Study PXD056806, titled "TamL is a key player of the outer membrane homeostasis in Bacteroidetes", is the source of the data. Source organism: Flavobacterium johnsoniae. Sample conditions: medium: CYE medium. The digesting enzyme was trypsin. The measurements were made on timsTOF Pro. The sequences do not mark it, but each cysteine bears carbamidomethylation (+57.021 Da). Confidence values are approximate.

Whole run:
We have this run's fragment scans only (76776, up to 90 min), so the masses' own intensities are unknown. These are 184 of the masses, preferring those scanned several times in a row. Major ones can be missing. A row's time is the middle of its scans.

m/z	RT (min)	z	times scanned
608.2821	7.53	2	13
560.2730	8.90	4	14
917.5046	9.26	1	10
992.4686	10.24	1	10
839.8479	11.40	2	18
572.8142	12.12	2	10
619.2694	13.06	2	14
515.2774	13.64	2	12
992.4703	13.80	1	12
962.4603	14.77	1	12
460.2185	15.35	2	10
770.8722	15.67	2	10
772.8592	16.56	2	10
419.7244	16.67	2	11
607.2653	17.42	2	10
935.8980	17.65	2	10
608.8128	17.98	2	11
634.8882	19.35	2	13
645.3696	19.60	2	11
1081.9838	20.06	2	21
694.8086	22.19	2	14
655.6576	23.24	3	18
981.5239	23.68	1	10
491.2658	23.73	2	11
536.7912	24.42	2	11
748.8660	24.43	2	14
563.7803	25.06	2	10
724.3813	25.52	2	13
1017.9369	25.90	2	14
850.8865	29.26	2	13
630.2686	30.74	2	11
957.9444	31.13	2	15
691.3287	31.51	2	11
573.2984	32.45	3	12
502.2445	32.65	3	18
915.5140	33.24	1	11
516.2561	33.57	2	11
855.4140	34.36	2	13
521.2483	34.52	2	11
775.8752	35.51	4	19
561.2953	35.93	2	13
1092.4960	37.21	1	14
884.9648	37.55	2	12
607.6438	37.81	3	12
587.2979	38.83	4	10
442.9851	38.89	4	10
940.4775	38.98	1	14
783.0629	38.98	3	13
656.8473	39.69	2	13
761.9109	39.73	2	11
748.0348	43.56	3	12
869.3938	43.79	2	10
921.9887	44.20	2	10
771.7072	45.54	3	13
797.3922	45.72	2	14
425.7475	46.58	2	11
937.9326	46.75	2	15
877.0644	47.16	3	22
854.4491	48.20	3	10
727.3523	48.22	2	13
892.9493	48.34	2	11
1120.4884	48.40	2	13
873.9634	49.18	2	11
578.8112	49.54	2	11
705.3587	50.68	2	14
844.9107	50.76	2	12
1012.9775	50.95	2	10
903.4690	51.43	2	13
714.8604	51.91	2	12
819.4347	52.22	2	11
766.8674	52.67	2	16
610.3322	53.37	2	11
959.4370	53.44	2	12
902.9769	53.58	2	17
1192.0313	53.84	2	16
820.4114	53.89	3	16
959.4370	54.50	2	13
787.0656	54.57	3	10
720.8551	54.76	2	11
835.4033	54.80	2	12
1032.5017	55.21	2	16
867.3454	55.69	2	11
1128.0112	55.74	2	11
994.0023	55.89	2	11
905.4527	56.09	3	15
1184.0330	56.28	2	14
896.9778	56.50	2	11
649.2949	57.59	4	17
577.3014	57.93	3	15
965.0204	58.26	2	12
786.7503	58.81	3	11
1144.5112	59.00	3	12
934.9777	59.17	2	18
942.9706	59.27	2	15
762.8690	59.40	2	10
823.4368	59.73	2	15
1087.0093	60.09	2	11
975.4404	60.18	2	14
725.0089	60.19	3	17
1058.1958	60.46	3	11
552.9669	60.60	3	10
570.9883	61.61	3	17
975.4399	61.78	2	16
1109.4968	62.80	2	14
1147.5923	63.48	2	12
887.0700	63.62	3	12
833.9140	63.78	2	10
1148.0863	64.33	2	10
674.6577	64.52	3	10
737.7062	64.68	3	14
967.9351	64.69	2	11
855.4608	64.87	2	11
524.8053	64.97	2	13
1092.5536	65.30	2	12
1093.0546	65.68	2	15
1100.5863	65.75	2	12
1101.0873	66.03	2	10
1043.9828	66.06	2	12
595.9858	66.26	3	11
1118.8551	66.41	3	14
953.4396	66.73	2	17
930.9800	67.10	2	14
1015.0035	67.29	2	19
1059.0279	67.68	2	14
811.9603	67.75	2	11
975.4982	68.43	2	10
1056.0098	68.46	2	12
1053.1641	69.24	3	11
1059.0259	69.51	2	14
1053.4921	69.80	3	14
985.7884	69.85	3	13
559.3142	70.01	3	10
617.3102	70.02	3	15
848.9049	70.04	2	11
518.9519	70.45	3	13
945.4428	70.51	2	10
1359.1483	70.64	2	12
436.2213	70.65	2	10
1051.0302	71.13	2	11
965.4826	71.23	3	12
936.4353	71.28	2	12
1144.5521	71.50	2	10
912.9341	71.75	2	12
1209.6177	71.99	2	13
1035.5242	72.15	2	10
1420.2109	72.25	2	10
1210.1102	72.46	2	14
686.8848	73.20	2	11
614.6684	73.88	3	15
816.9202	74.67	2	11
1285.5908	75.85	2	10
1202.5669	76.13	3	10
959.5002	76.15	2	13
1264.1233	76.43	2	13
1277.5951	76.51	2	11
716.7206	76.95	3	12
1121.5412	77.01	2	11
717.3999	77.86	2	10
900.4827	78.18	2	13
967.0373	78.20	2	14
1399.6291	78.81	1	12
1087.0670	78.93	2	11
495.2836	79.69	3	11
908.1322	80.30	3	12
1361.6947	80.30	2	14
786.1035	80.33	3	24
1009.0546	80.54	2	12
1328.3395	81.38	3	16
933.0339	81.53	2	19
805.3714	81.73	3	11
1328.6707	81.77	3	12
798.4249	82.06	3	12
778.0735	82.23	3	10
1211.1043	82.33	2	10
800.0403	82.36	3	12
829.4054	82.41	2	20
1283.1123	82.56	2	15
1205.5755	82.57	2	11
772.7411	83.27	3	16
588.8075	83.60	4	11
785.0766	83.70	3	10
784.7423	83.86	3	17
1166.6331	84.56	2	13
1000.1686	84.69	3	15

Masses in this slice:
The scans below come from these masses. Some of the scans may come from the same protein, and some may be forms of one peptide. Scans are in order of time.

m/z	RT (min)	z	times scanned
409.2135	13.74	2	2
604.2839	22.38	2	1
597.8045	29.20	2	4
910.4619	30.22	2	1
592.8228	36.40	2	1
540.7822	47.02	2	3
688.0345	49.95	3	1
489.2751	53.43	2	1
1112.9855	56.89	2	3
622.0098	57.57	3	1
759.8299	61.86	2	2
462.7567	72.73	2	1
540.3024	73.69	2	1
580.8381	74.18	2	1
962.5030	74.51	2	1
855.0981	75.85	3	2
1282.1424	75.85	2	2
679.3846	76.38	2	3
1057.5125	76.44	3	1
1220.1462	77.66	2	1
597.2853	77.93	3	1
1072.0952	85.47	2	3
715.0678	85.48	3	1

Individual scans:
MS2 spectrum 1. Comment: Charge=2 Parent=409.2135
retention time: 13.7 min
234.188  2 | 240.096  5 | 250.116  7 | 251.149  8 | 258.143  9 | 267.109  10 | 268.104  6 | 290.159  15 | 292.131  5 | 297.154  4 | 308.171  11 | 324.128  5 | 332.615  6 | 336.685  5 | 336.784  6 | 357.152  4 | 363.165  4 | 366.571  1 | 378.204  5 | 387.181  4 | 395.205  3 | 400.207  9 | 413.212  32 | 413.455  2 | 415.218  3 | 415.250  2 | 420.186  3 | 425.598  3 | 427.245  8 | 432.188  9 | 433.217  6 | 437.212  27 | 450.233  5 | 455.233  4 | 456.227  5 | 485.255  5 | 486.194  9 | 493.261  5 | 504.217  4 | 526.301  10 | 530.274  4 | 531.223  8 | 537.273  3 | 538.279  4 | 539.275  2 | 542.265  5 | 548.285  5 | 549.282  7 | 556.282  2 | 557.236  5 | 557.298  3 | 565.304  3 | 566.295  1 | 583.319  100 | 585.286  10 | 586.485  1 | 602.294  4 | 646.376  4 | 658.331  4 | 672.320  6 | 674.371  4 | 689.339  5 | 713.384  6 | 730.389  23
Identified fragments: 251.149 internal-LH | 258.143 y2-H2O | 267.109 internal-HE | 292.131 b3 | 308.171 internal-GLH | 395.205 y3-H2O | 400.207 precursor-H2O^2+ | 413.212 y3 | 437.212 internal-GLHE | 526.301 y4 | 542.265 b5 | 565.304 y5-H2O | 566.295 y5-NH3 | 583.319 y5 | 730.389 y6
Proposed sequence: SFGLHEK
Conf.: 0.98
From: Kdo domain containing protein (SAMN05444388_105263, A0A1M5P7I4)

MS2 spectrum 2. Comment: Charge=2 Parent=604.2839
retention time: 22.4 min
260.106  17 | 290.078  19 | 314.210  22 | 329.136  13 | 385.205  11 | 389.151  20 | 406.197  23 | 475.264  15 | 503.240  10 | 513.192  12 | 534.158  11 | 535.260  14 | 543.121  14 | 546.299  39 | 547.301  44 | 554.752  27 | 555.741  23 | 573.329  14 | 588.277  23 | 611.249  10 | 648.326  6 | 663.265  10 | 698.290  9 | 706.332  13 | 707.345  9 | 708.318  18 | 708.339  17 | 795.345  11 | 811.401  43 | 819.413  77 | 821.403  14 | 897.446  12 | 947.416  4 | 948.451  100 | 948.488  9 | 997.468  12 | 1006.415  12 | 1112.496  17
Identified fragments: 260.106 b2 | 389.151 b3 | 475.264 y4 | 546.299 y5 | 554.752 y9^2+ | 706.332 y6 | 819.413 y7 | 948.451 y8
Proposed sequence: VCEICANSVR
Conf.: 0.99
From: Recombination protein RecR (recR, A5FN24)

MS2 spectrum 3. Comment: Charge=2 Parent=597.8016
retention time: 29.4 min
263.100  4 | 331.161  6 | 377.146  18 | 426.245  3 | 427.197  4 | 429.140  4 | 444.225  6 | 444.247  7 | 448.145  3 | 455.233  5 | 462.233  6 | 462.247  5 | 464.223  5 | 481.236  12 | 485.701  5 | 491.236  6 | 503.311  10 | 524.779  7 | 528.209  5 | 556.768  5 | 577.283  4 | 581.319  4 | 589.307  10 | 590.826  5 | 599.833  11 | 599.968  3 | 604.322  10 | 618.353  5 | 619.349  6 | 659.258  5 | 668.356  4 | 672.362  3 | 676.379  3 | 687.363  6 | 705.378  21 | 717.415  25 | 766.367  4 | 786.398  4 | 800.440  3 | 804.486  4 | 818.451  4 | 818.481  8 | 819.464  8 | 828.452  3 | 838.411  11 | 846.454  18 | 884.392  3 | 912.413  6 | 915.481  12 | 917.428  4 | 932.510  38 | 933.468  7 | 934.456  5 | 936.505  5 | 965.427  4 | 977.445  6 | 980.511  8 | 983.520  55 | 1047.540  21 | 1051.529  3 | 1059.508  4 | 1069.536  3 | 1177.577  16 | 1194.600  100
Identified fragments: 263.100 b2 | 331.161 internal-SDK | 377.146 b3 | 444.247 internal-LSDK | 503.311 y4 | 618.353 y5 | 687.363 y6-H2O | 705.378 y6 | 800.440 y7-H2O | 818.451 y7 | 915.481 y8-NH3 | 932.510 y8 | 933.468 b8 | 1047.540 y9 | 1194.600 precursor
Proposed sequence: FDNLSDKLDK
Conf.: 0.99
From: Signal recognition particle protein (ffh, A0A1M5KVF0)

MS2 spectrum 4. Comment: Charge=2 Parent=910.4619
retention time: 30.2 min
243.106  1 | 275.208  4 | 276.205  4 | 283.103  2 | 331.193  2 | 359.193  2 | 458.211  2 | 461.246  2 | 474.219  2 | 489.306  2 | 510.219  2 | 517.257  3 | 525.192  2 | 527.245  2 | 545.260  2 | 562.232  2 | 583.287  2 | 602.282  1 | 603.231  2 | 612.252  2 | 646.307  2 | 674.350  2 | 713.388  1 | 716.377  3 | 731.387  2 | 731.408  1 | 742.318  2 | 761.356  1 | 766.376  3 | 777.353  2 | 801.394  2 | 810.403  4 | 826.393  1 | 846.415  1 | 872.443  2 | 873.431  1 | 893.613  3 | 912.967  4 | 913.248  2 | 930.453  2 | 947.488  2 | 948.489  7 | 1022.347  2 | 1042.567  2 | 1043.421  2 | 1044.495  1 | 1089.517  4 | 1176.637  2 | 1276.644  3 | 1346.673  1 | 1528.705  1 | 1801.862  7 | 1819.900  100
Identified fragments: 275.208 y2 | 359.193 b4 | 474.219 b5 | 489.306 y4 | 527.245 b6-H2O | 545.260 b6 | 646.307 b7 | 713.388 y6-H2O | 731.408 y6 | 766.376 y14-NH3^2+ | 801.394 y15-H2O^2+ | 810.403 y15^2+ | 873.431 b9 | 930.453 y8-NH3 | 947.488 y8 | 1042.567 y9-H2O | 1089.517 b11 | 1346.673 y12 | 1528.705 b15-NH3
Proposed sequence: SLASDATNISENQDVKK
Conf.: 0.99
From: DUF3347 domain-containing protein (Fjoh_3064, A5FFD9)

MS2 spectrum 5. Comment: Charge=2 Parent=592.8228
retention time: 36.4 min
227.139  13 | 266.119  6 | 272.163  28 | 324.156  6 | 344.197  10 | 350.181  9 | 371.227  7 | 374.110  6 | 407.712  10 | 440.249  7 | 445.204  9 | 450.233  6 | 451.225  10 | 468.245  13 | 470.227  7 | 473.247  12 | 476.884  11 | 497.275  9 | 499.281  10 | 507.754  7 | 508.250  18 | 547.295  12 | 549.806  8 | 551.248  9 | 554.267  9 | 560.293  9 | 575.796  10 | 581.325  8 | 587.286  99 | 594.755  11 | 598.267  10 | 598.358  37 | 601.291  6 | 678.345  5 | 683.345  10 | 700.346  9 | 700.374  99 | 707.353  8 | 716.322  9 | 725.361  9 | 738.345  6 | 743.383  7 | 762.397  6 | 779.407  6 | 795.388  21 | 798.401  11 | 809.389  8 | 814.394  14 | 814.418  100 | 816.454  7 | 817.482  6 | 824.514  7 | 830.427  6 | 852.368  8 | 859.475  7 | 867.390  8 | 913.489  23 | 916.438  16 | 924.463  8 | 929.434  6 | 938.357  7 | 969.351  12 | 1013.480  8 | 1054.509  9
Identified fragments: 371.227 b4 | 407.712 y7^2+ | 451.225 y8^2+ | 468.245 b5-NH3 | 683.345 y6-NH3 | 700.374 y6 | 814.418 y7
Proposed sequence: AVISNSLTSHR
Conf.: 0.85
Other contenders: AVISNLSTSHR, probability 0.05
The peaks leave doubt about the order of one residue pair.
From: Disulfide bond formation protein DsbA (BKM63_18885, A0A1J7BQR4)

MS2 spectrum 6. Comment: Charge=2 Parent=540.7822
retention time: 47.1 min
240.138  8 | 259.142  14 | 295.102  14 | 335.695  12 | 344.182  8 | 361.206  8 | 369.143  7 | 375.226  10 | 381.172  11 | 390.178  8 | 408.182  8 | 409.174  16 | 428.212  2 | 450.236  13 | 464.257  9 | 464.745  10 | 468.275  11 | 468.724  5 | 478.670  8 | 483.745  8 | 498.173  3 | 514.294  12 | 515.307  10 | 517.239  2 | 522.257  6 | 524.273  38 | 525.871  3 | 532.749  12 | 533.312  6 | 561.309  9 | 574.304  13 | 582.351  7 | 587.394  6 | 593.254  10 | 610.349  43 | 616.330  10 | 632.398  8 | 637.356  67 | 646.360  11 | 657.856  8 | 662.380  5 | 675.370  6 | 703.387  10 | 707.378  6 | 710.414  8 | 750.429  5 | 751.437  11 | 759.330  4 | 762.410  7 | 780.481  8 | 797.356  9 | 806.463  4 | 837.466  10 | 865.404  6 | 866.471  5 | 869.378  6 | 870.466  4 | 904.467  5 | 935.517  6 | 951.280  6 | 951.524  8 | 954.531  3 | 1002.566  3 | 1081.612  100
Identified fragments: 344.182 y3-NH3 | 361.206 y3 | 524.273 y4 | 637.356 y5 | 750.429 y6 | 837.466 y7 | 951.524 y8
Proposed sequence: ENSLLYDVK
Conf.: 0.99
From: UDP-glucose/GDP-mannose dehydrogenase (Fjoh_0356, A5FN34)

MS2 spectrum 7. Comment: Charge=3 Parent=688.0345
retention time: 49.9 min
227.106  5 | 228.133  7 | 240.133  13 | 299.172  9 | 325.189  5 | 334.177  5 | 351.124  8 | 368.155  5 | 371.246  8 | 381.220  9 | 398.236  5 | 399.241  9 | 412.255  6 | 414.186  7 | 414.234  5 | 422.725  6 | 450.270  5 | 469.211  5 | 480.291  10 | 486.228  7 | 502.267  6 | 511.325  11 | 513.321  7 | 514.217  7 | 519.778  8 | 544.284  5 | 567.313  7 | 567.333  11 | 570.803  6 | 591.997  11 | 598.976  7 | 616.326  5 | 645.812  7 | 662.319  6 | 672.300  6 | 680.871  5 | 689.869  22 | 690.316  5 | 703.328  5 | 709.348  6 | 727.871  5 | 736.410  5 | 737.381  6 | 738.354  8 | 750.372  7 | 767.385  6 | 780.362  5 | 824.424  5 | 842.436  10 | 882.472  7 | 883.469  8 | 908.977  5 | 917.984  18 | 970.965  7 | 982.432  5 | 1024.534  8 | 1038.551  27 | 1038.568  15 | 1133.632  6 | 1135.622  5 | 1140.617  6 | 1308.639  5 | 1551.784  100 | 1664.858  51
Identified fragments: 228.133 b2 | 299.172 b3 | 325.189 internal-LPN | 381.220 y3 | 398.236 b4 | 480.291 y4 | 511.325 b5 | 519.778 y10^2+ | 567.333 y5 | 662.319 y13-NH3^2+ | 727.871 y14^2+ | 737.381 y7-H2O | 767.385 y15-H2O^2+ | 824.424 y8-H2O | 842.436 y8 | 882.472 y17^2+ | 908.977 y18-H2O^2+ | 917.984 y18^2+ | 1024.534 b10 | 1038.551 y10 | 1551.784 y15 | 1664.858 y16
Proposed sequence: NLAVLPNSNTPVSSTSVHPK
Conf.: 0.99
From: T9SS type B sorting domain-containing protein (Fjoh_4934, A5FA40)

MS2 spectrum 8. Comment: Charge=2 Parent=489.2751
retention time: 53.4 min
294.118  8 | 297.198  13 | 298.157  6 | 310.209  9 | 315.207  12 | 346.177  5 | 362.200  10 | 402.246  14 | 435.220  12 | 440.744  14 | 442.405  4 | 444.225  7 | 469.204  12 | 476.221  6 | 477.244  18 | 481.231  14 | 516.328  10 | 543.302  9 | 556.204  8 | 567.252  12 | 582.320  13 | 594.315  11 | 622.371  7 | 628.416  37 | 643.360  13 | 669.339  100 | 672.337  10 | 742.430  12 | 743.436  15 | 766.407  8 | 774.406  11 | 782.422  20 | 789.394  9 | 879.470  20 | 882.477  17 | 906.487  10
Identified fragments: 402.246 y3 | 628.416 y5 | 743.436 y6 | 906.487 y7
Proposed sequence: AYDILLNR
Conf.: 0.90
From: Uncharacterized protein (Fjoh_3940, A5FCX4)

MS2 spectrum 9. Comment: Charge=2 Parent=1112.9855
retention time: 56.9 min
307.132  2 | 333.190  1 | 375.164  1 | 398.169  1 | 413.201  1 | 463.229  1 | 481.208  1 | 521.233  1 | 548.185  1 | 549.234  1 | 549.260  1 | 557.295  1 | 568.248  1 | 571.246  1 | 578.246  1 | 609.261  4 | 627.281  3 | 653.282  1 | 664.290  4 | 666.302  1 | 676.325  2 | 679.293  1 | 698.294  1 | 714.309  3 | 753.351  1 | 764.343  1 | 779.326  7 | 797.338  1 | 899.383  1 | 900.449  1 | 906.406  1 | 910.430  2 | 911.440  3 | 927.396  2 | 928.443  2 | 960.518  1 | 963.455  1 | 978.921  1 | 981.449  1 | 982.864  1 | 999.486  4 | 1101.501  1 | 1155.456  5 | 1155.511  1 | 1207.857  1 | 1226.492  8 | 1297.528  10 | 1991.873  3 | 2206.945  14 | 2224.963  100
Identified fragments: 333.190 y3 | 398.169 b3 | 481.208 b4-H2O | 609.261 b5-H2O | 627.281 b5 | 664.290 y6 | 714.309 b6 | 779.326 y7 | 900.449 a8 | 910.430 b8-H2O | 928.443 b8 | 999.486 b9 | 1155.456 y10 | 1226.492 y11 | 1297.528 y12 | 2224.963 precursor
Proposed sequence: FSYTQSTIAANDFDSDETGR
Conf.: 0.90
From: DUF6089 domain-containing protein (SAMN05444388_101220, A0A1M5G1Z7)

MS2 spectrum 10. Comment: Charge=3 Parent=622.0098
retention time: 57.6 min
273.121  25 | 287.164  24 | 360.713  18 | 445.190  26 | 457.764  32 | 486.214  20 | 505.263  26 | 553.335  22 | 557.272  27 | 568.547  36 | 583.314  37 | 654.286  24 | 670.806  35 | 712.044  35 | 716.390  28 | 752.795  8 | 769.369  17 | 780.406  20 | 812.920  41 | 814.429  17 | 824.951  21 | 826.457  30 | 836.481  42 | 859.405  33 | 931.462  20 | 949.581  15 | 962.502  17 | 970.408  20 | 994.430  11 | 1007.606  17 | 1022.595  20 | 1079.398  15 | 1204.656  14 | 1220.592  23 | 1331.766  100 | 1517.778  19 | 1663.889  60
Identified fragments: 553.335 y10^2+ | 780.406 y15-NH3^2+ | 836.481 y7 | 949.581 y8 | 1331.766 y12 | 1663.889 y16
Proposed sequence: VTSGSTPEVGLKVDALYK
Conf.: 0.90
From: UDP-glucose/GDP-mannose dehydrogenase (Fjoh_0356, A5FN34)

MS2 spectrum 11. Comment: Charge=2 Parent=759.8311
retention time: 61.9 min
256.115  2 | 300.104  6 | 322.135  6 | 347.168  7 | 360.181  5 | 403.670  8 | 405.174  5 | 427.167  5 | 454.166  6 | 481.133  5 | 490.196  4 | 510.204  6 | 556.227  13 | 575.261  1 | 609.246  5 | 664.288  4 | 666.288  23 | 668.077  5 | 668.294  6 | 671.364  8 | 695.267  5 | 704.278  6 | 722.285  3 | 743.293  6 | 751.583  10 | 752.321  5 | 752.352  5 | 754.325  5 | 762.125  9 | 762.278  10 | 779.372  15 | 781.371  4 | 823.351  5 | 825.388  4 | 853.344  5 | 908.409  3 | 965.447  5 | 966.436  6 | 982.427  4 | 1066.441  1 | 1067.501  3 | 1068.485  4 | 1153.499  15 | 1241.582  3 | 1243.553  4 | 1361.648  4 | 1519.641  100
Identified fragments: 347.168 y3 | 666.288 y6 | 722.285 b7-H2O | 779.372 y7 | 908.409 y8 | 965.447 y9 | 982.427 b9-H2O | 1153.499 y11
Proposed sequence: MFSSTGELFGN(+0.98)GDR
Conf.: 0.85
From: Kdo domain containing protein (SAMN05444388_105263, A0A1M5P7I4)

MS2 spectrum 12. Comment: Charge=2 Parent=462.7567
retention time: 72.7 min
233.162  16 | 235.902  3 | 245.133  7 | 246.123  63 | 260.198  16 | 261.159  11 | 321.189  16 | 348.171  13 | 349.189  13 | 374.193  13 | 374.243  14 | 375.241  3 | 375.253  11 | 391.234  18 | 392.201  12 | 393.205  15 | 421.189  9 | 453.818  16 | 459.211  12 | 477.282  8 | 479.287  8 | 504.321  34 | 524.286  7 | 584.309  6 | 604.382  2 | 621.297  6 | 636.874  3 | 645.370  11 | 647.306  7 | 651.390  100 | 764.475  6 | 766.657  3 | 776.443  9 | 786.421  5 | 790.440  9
Identified fragments: 245.133 internal-LM | 246.123 a2 | 260.198 y2 | 261.159 internal-IF | 374.243 internal-IFL | 391.234 y3 | 392.201 internal-FLM | 421.189 b3 | 504.321 y4 | 647.306 b5-H2O | 651.390 y5 | 764.475 y6
Proposed sequence: CIFLMLK
Conf.: 0.99
From: WavE lipopolysaccharide synthesis (Fjoh_0346, A5FN41)

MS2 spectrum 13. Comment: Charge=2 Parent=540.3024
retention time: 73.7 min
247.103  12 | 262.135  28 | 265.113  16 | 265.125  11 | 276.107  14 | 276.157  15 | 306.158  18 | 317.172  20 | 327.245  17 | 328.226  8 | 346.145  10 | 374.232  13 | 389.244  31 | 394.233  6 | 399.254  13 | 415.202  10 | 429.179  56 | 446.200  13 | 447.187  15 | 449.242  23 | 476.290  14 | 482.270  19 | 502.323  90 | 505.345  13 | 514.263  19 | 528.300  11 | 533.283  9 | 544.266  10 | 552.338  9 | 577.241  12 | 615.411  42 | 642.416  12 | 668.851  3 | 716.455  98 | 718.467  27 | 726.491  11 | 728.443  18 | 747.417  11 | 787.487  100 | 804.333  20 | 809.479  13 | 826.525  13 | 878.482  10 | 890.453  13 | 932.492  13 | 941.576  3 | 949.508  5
Identified fragments: 276.157 y2 | 328.226 internal-TIL | 346.145 b3-H2O | 389.244 y3 | 447.187 b4-H2O | 449.242 internal-YATI | 502.323 y4 | 615.411 y5 | 716.455 y6 | 787.487 y7
Proposed sequence: EYATILLEK
Conf.: 0.99
From: Kdo domain containing protein (SAMN05444388_105263, A0A1M5P7I4)

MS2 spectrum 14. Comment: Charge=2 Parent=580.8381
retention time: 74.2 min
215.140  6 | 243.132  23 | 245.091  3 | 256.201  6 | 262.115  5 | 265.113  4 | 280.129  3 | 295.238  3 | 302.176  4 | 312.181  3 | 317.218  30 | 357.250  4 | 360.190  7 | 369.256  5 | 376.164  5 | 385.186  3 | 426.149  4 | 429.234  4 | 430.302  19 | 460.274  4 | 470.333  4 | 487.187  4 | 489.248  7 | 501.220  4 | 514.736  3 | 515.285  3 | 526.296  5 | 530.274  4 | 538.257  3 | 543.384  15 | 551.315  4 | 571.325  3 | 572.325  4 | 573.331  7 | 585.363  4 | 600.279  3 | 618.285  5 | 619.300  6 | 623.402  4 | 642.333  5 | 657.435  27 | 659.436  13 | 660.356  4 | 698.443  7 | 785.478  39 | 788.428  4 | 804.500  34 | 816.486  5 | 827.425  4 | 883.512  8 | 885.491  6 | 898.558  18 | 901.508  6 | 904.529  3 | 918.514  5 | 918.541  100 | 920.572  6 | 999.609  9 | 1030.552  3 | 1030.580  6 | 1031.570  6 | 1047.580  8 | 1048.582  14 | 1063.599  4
Identified fragments: 215.140 a2 | 243.132 b2 | 317.218 y3 | 376.164 internal-NFN | 430.302 y4 | 489.248 internal-NFNI | 515.285 y9-H2O^2+ | 543.384 y5 | 572.325 precursor-NH3^2+ | 600.279 b5-H2O | 618.285 b5 | 657.435 y6 | 804.500 y7 | 827.425 b7-NH3 | 901.508 y8-NH3 | 918.541 y8 | 1030.552 y9-NH3 | 1047.580 y9
Proposed sequence: LENFNILGLK
Conf.: 0.99
From: Kdo domain containing protein (SAMN05444388_105263, A0A1M5P7I4)

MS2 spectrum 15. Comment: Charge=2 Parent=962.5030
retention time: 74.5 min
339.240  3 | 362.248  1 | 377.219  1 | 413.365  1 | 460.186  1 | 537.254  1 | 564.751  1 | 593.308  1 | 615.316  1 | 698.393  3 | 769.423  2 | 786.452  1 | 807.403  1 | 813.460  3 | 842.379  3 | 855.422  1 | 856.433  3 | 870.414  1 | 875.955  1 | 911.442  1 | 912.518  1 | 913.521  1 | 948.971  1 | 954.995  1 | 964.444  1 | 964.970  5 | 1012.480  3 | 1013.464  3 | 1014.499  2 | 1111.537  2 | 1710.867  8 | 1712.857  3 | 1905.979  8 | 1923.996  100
Identified fragments: 813.460 b7 | 842.379 y7 | 855.422 y15^2+ | 912.518 b8 | 913.521 b8 M+1 | 1012.480 y9 | 1111.537 y10 | 1923.996 precursor
Proposed sequence: LTPLKEMVAVMSNEYAK
Conf.: 0.90
From: Kdo domain containing protein (SAMN05444388_105263, A0A1M5P7I4)

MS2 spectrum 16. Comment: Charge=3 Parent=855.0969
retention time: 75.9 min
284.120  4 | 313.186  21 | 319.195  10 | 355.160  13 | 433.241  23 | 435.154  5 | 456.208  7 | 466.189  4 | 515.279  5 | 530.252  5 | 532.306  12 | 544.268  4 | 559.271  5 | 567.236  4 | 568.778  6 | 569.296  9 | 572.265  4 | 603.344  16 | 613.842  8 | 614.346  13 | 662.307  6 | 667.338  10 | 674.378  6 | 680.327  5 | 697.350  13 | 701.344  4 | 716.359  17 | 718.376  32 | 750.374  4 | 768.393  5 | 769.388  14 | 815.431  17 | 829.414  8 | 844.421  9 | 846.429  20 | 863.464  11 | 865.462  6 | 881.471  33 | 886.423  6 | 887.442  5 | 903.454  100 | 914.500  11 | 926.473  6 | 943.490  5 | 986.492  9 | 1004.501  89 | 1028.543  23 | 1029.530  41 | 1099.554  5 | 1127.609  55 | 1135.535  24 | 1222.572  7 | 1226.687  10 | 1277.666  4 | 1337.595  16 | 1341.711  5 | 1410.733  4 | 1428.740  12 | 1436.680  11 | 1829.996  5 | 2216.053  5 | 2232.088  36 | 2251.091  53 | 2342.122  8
Identified fragments: 313.186 b3 | 319.195 y3 | 355.160 internal-PQE | 433.241 y4 | 435.154 internal-DSMT | 456.208 internal-PQET | 515.279 y5-NH3 | 532.306 y5 | 559.271 y11-H2O^2+ | 569.296 internal-PQETL | 603.344 y6 | 667.338 b6 | 701.344 y7-NH3 | 716.359 internal-PQETLF | 718.376 y7 | 750.374 b7-H2O | 768.393 b7 | 829.414 y8-NH3 | 846.429 y8 | 863.464 b8-H2O | 881.471 b8 | 886.423 y9-NH3 | 903.454 y9 | 986.492 y10-H2O | 1004.501 y10 | 1028.543 b9 | 1127.609 b10 | 1135.535 y11 | 1222.572 y12 | 1226.687 b11 | 1337.595 y13 | 1341.711 b12 | 1410.733 b13-H2O | 1428.740 b13 | 1436.680 y14 | 2251.091 y21
Proposed sequence: AIQPQETLFVVDSMTGQDAVNTAK
Conf.: 0.99
From: Signal recognition particle protein (ffh, A0A1M5KVF0)

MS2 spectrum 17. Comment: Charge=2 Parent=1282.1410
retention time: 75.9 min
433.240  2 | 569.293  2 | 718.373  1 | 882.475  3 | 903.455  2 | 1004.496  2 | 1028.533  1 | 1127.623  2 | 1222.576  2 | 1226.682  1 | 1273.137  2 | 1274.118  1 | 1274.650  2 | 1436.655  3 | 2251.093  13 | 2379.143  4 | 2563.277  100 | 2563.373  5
The same neutral mass as scan 16, in a different charge state and at about the same time. Shared peaks include that scan's b11, y4, y7, y9, y10, y12, y14 and y21.
Identified fragments: 433.240 y4 | 569.293 internal-PQETL | 718.373 y7 | 903.455 y9 | 1004.496 y10 | 1028.533 b9 | 1127.623 b10 | 1222.576 y12 | 1226.682 b11 | 1273.137 precursor-H2O^2+ | 1436.655 y14 | 2251.093 y21 | 2379.143 y22 | 2563.277 precursor
Proposed sequence: AIQPQETLFVVDSMTGQDAVNTAK
Conf.: 0.90
From: Signal recognition particle protein (ffh, A0A1M5KVF0)

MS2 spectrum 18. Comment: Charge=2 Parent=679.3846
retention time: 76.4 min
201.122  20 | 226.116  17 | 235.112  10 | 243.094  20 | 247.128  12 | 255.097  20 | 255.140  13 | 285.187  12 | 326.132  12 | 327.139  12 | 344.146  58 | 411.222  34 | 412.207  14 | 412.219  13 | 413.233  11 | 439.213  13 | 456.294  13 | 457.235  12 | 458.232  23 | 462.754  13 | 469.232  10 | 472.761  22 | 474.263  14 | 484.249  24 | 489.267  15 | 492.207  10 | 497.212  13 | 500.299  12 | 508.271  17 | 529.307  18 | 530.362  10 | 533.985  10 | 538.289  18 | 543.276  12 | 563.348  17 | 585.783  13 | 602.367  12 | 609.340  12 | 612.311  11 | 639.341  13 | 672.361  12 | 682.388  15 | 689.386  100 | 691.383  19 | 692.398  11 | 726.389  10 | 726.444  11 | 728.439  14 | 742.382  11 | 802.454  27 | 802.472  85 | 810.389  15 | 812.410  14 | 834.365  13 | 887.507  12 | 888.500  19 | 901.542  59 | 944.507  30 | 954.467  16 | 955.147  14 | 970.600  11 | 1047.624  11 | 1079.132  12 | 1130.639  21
Identified fragments: 201.122 a2 | 326.132 b3-H2O | 344.146 b3 | 457.235 b4 | 489.267 y4 | 538.289 b5-H2O | 672.361 y6-NH3 | 689.386 y6 | 802.472 y7 | 901.542 y8
Proposed sequence: EVDLVISLNDLK
Conf.: 0.90
From: SSD domain-containing protein (SAMN05444388_111102, A0A1M5TET7)

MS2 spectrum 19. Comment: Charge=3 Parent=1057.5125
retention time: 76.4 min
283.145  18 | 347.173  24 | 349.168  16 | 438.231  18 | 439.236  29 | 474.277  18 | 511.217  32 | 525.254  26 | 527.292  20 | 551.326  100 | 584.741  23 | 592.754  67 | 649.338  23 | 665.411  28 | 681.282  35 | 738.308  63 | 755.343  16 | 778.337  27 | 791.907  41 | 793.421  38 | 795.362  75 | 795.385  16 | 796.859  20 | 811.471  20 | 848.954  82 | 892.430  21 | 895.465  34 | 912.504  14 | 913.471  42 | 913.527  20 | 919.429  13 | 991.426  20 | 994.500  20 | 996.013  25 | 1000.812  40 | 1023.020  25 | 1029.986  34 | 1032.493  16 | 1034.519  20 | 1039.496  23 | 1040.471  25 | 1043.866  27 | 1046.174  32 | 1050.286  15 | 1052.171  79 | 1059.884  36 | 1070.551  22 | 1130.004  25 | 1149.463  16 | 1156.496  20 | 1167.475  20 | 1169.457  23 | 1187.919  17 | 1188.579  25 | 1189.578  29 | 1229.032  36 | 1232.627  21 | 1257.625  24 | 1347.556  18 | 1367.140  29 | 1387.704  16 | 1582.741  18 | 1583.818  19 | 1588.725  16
Identified fragments: 347.173 b3 | 438.231 y4 | 551.326 y5 | 649.338 y11^2+ | 791.907 y14^2+ | 811.471 y7 | 912.504 y8 | 1167.475 b10-NH3 | 1188.579 y20^2+ | 1347.556 b11 | 1588.725 b13
Proposed sequence: QAFYNGNPEYYQLPTSQEQTFILGYAK
Conf.: 0.90
From: SSD domain-containing protein (SAMN05444388_111102, A0A1M5TET7)

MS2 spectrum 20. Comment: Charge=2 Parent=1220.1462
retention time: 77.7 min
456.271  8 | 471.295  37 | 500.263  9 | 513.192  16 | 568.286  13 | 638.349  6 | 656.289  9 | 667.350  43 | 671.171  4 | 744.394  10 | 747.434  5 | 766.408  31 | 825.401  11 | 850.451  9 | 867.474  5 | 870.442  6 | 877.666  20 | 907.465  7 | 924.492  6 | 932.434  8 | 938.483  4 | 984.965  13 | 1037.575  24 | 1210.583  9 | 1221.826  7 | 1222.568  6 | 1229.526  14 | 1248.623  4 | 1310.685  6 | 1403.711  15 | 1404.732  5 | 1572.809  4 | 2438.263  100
Identified fragments: 471.295 y4 | 568.286 b4 | 667.350 b5 | 747.434 y6 | 766.408 b6 | 850.451 b7-NH3 | 867.474 b7 | 907.465 b8-NH3 | 924.492 b8 | 1037.575 b9 | 1572.809 y14
Proposed sequence: YLQYVVTGLPNTDEVYLPLNK
Conf.: 0.90
From: Uncharacterized protein (Fjoh_3940, A5FCX4)

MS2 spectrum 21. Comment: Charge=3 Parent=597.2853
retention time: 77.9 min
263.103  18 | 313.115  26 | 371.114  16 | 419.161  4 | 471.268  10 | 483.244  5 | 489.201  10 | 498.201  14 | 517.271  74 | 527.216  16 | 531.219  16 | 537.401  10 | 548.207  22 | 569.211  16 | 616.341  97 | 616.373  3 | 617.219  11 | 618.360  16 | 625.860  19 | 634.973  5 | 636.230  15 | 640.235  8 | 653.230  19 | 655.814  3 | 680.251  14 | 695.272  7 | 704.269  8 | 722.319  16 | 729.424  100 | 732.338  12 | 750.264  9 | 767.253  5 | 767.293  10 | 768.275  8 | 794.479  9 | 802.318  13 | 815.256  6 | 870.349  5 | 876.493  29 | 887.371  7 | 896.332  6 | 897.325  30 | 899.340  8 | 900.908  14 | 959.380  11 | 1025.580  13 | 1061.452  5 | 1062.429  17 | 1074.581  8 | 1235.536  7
Identified fragments: 263.103 internal-DF | 313.115 b3-H2O | 371.114 b4-NH3 | 489.201 b5 | 517.271 y4 | 527.216 internal-TYDF | 616.341 y5 | 729.424 y6 | 750.264 b7-NH3 | 767.293 b7 | 876.493 y7 | 896.332 b8-H2O | 897.325 b8-NH3
Proposed sequence: NSEGTYDFFLVDLNR
Conf.: 0.90
From: Kdo domain containing protein (SAMN05444388_105263, A0A1M5P7I4)

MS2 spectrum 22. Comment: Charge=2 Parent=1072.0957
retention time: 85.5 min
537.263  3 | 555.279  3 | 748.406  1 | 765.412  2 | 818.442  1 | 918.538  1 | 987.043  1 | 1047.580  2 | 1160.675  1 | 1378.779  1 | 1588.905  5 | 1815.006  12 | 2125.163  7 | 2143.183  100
Identified fragments: 537.263 b6-H2O | 555.279 b6 | 765.412 b8 | 818.442 b9-H2O | 918.538 y8 | 987.043 y18^2+ | 1047.580 y9 | 1160.675 y10 | 1378.779 y12 | 1588.905 y14 | 1815.006 y16 | 2143.183 precursor
Proposed sequence: GIGTPEPIAFLENFNILGLK
Conf.: 0.90
From: Kdo domain containing protein (SAMN05444388_105263, A0A1M5P7I4)

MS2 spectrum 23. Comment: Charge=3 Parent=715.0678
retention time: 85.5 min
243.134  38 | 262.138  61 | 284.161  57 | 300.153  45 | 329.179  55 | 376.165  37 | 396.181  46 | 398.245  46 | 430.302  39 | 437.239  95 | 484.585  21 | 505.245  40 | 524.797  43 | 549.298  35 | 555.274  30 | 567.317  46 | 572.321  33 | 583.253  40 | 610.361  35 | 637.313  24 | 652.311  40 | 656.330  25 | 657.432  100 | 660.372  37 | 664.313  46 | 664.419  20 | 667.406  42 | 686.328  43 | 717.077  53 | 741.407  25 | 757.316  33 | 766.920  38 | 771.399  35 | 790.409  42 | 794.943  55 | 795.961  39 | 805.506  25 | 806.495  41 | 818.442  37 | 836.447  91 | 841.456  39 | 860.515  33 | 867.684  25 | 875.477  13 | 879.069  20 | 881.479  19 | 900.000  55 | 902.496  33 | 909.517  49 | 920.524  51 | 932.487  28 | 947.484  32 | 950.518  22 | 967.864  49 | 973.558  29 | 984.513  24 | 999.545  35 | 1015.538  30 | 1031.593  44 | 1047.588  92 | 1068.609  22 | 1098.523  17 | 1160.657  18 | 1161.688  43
The same neutral mass as scan 22, at another charge and at about the same time. The peaks in common include that scan's b6, y9 and y10.
Identified fragments: 329.179 b4 | 430.302 y4 | 437.239 internal-PEPI | 555.274 b6 | 572.321 y10-NH3^2+ | 657.432 y6 | 794.943 y14^2+ | 818.442 b9-H2O | 836.447 b9 | 1047.588 y9 | 1160.657 y10
Proposed sequence: GIGTPEPIAFLENFNILGLK
Conf.: 0.90
From: Kdo domain containing protein (SAMN05444388_105263, A0A1M5P7I4)

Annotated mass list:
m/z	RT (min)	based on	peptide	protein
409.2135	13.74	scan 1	SFGLHEK	Kdo domain containing protein (A0A1M5P7I4)
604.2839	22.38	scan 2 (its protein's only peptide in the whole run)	VCEICANSVR	recR (rests on one peptide)
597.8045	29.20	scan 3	FDNLSDKLDK	ffh
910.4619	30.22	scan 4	SLASDATNISENQDVKK	DUF3347 domain-containing protein (A5FFD9)
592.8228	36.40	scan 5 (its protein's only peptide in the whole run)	AVISNSLTSHR	Disulfide bond formation protein DsbA (A0A1J7BQR4) (rests on one peptide)
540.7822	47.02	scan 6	ENSLLYDVK	UDP-glucose/GDP-mannose dehydrogenase (A5FN34)
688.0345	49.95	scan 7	NLAVLPNSNTPVSSTSVHPK	T9SS type B sorting domain-containing protein (A5FA40)
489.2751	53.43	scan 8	AYDILLNR	Uncharacterized protein (A5FCX4)
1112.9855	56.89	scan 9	FSYTQSTIAANDFDSDETGR	DUF6089 domain-containing protein (A0A1M5G1Z7)
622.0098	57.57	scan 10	VTSGSTPEVGLKVDALYK	UDP-glucose/GDP-mannose dehydrogenase (A5FN34)
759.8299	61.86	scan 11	MFSSTGELFGN(+0.98)GDR	Kdo domain containing protein (A0A1M5P7I4)
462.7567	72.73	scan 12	CIFLMLK	WavE lipopolysaccharide synthesis (A5FN41)
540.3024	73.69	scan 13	EYATILLEK	Kdo domain containing protein (A0A1M5P7I4)
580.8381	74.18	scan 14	LENFNILGLK	Kdo domain containing protein (A0A1M5P7I4)
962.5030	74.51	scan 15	LTPLKEMVAVMSNEYAK	Kdo domain containing protein (A0A1M5P7I4)
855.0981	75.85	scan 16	AIQPQETLFVVDSMTGQDAVNTAK	ffh
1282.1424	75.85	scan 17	AIQPQETLFVVDSMTGQDAVNTAK	ffh
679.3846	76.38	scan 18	EVDLVISLNDLK	SSD domain-containing protein (A0A1M5TET7)
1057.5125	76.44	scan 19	QAFYNGNPEYYQLPTSQEQTFILGYAK	SSD domain-containing protein (A0A1M5TET7)
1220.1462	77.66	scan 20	YLQYVVTGLPNTDEVYLPLNK	Uncharacterized protein (A5FCX4)
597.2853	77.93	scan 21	NSEGTYDFFLVDLNR	Kdo domain containing protein (A0A1M5P7I4)
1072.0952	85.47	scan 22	GIGTPEPIAFLENFNILGLK	Kdo domain containing protein (A0A1M5P7I4)
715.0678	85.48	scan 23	GIGTPEPIAFLENFNILGLK	Kdo domain containing protein (A0A1M5P7I4)

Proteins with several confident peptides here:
- Scans 1, 11, 13, 14, 15, 21, 22 and 23: 7 peptides of Kdo domain containing protein (SAMN05444388_105263, A0A1M5P7I4). These scans cover residues 22-35, 77-105, 143-149, 166-180 and 199-215 of its 255 residues.
- Scans 3, 16 and 17: 2 peptides of Signal recognition particle protein (ffh, A0A1M5KVF0). These scans cover residues 2-11 and 210-233 of its 450 residues.
- Scans 6 and 10: 2 peptides of UDP-glucose/GDP-mannose dehydrogenase (Fjoh_0356, A5FN34). These scans cover residues 179-196 and 410-418 of its 429 residues.
- Scans 8 and 20: 2 peptides of Uncharacterized protein (Fjoh_3940, A5FCX4). These scans cover residues 55-75 and 148-155 of its 178 residues.
- Scans 18 and 19: 2 peptides of SSD domain-containing protein (SAMN05444388_111102, A0A1M5TET7). These scans cover residues 106-117 and 516-542 of its 788 residues.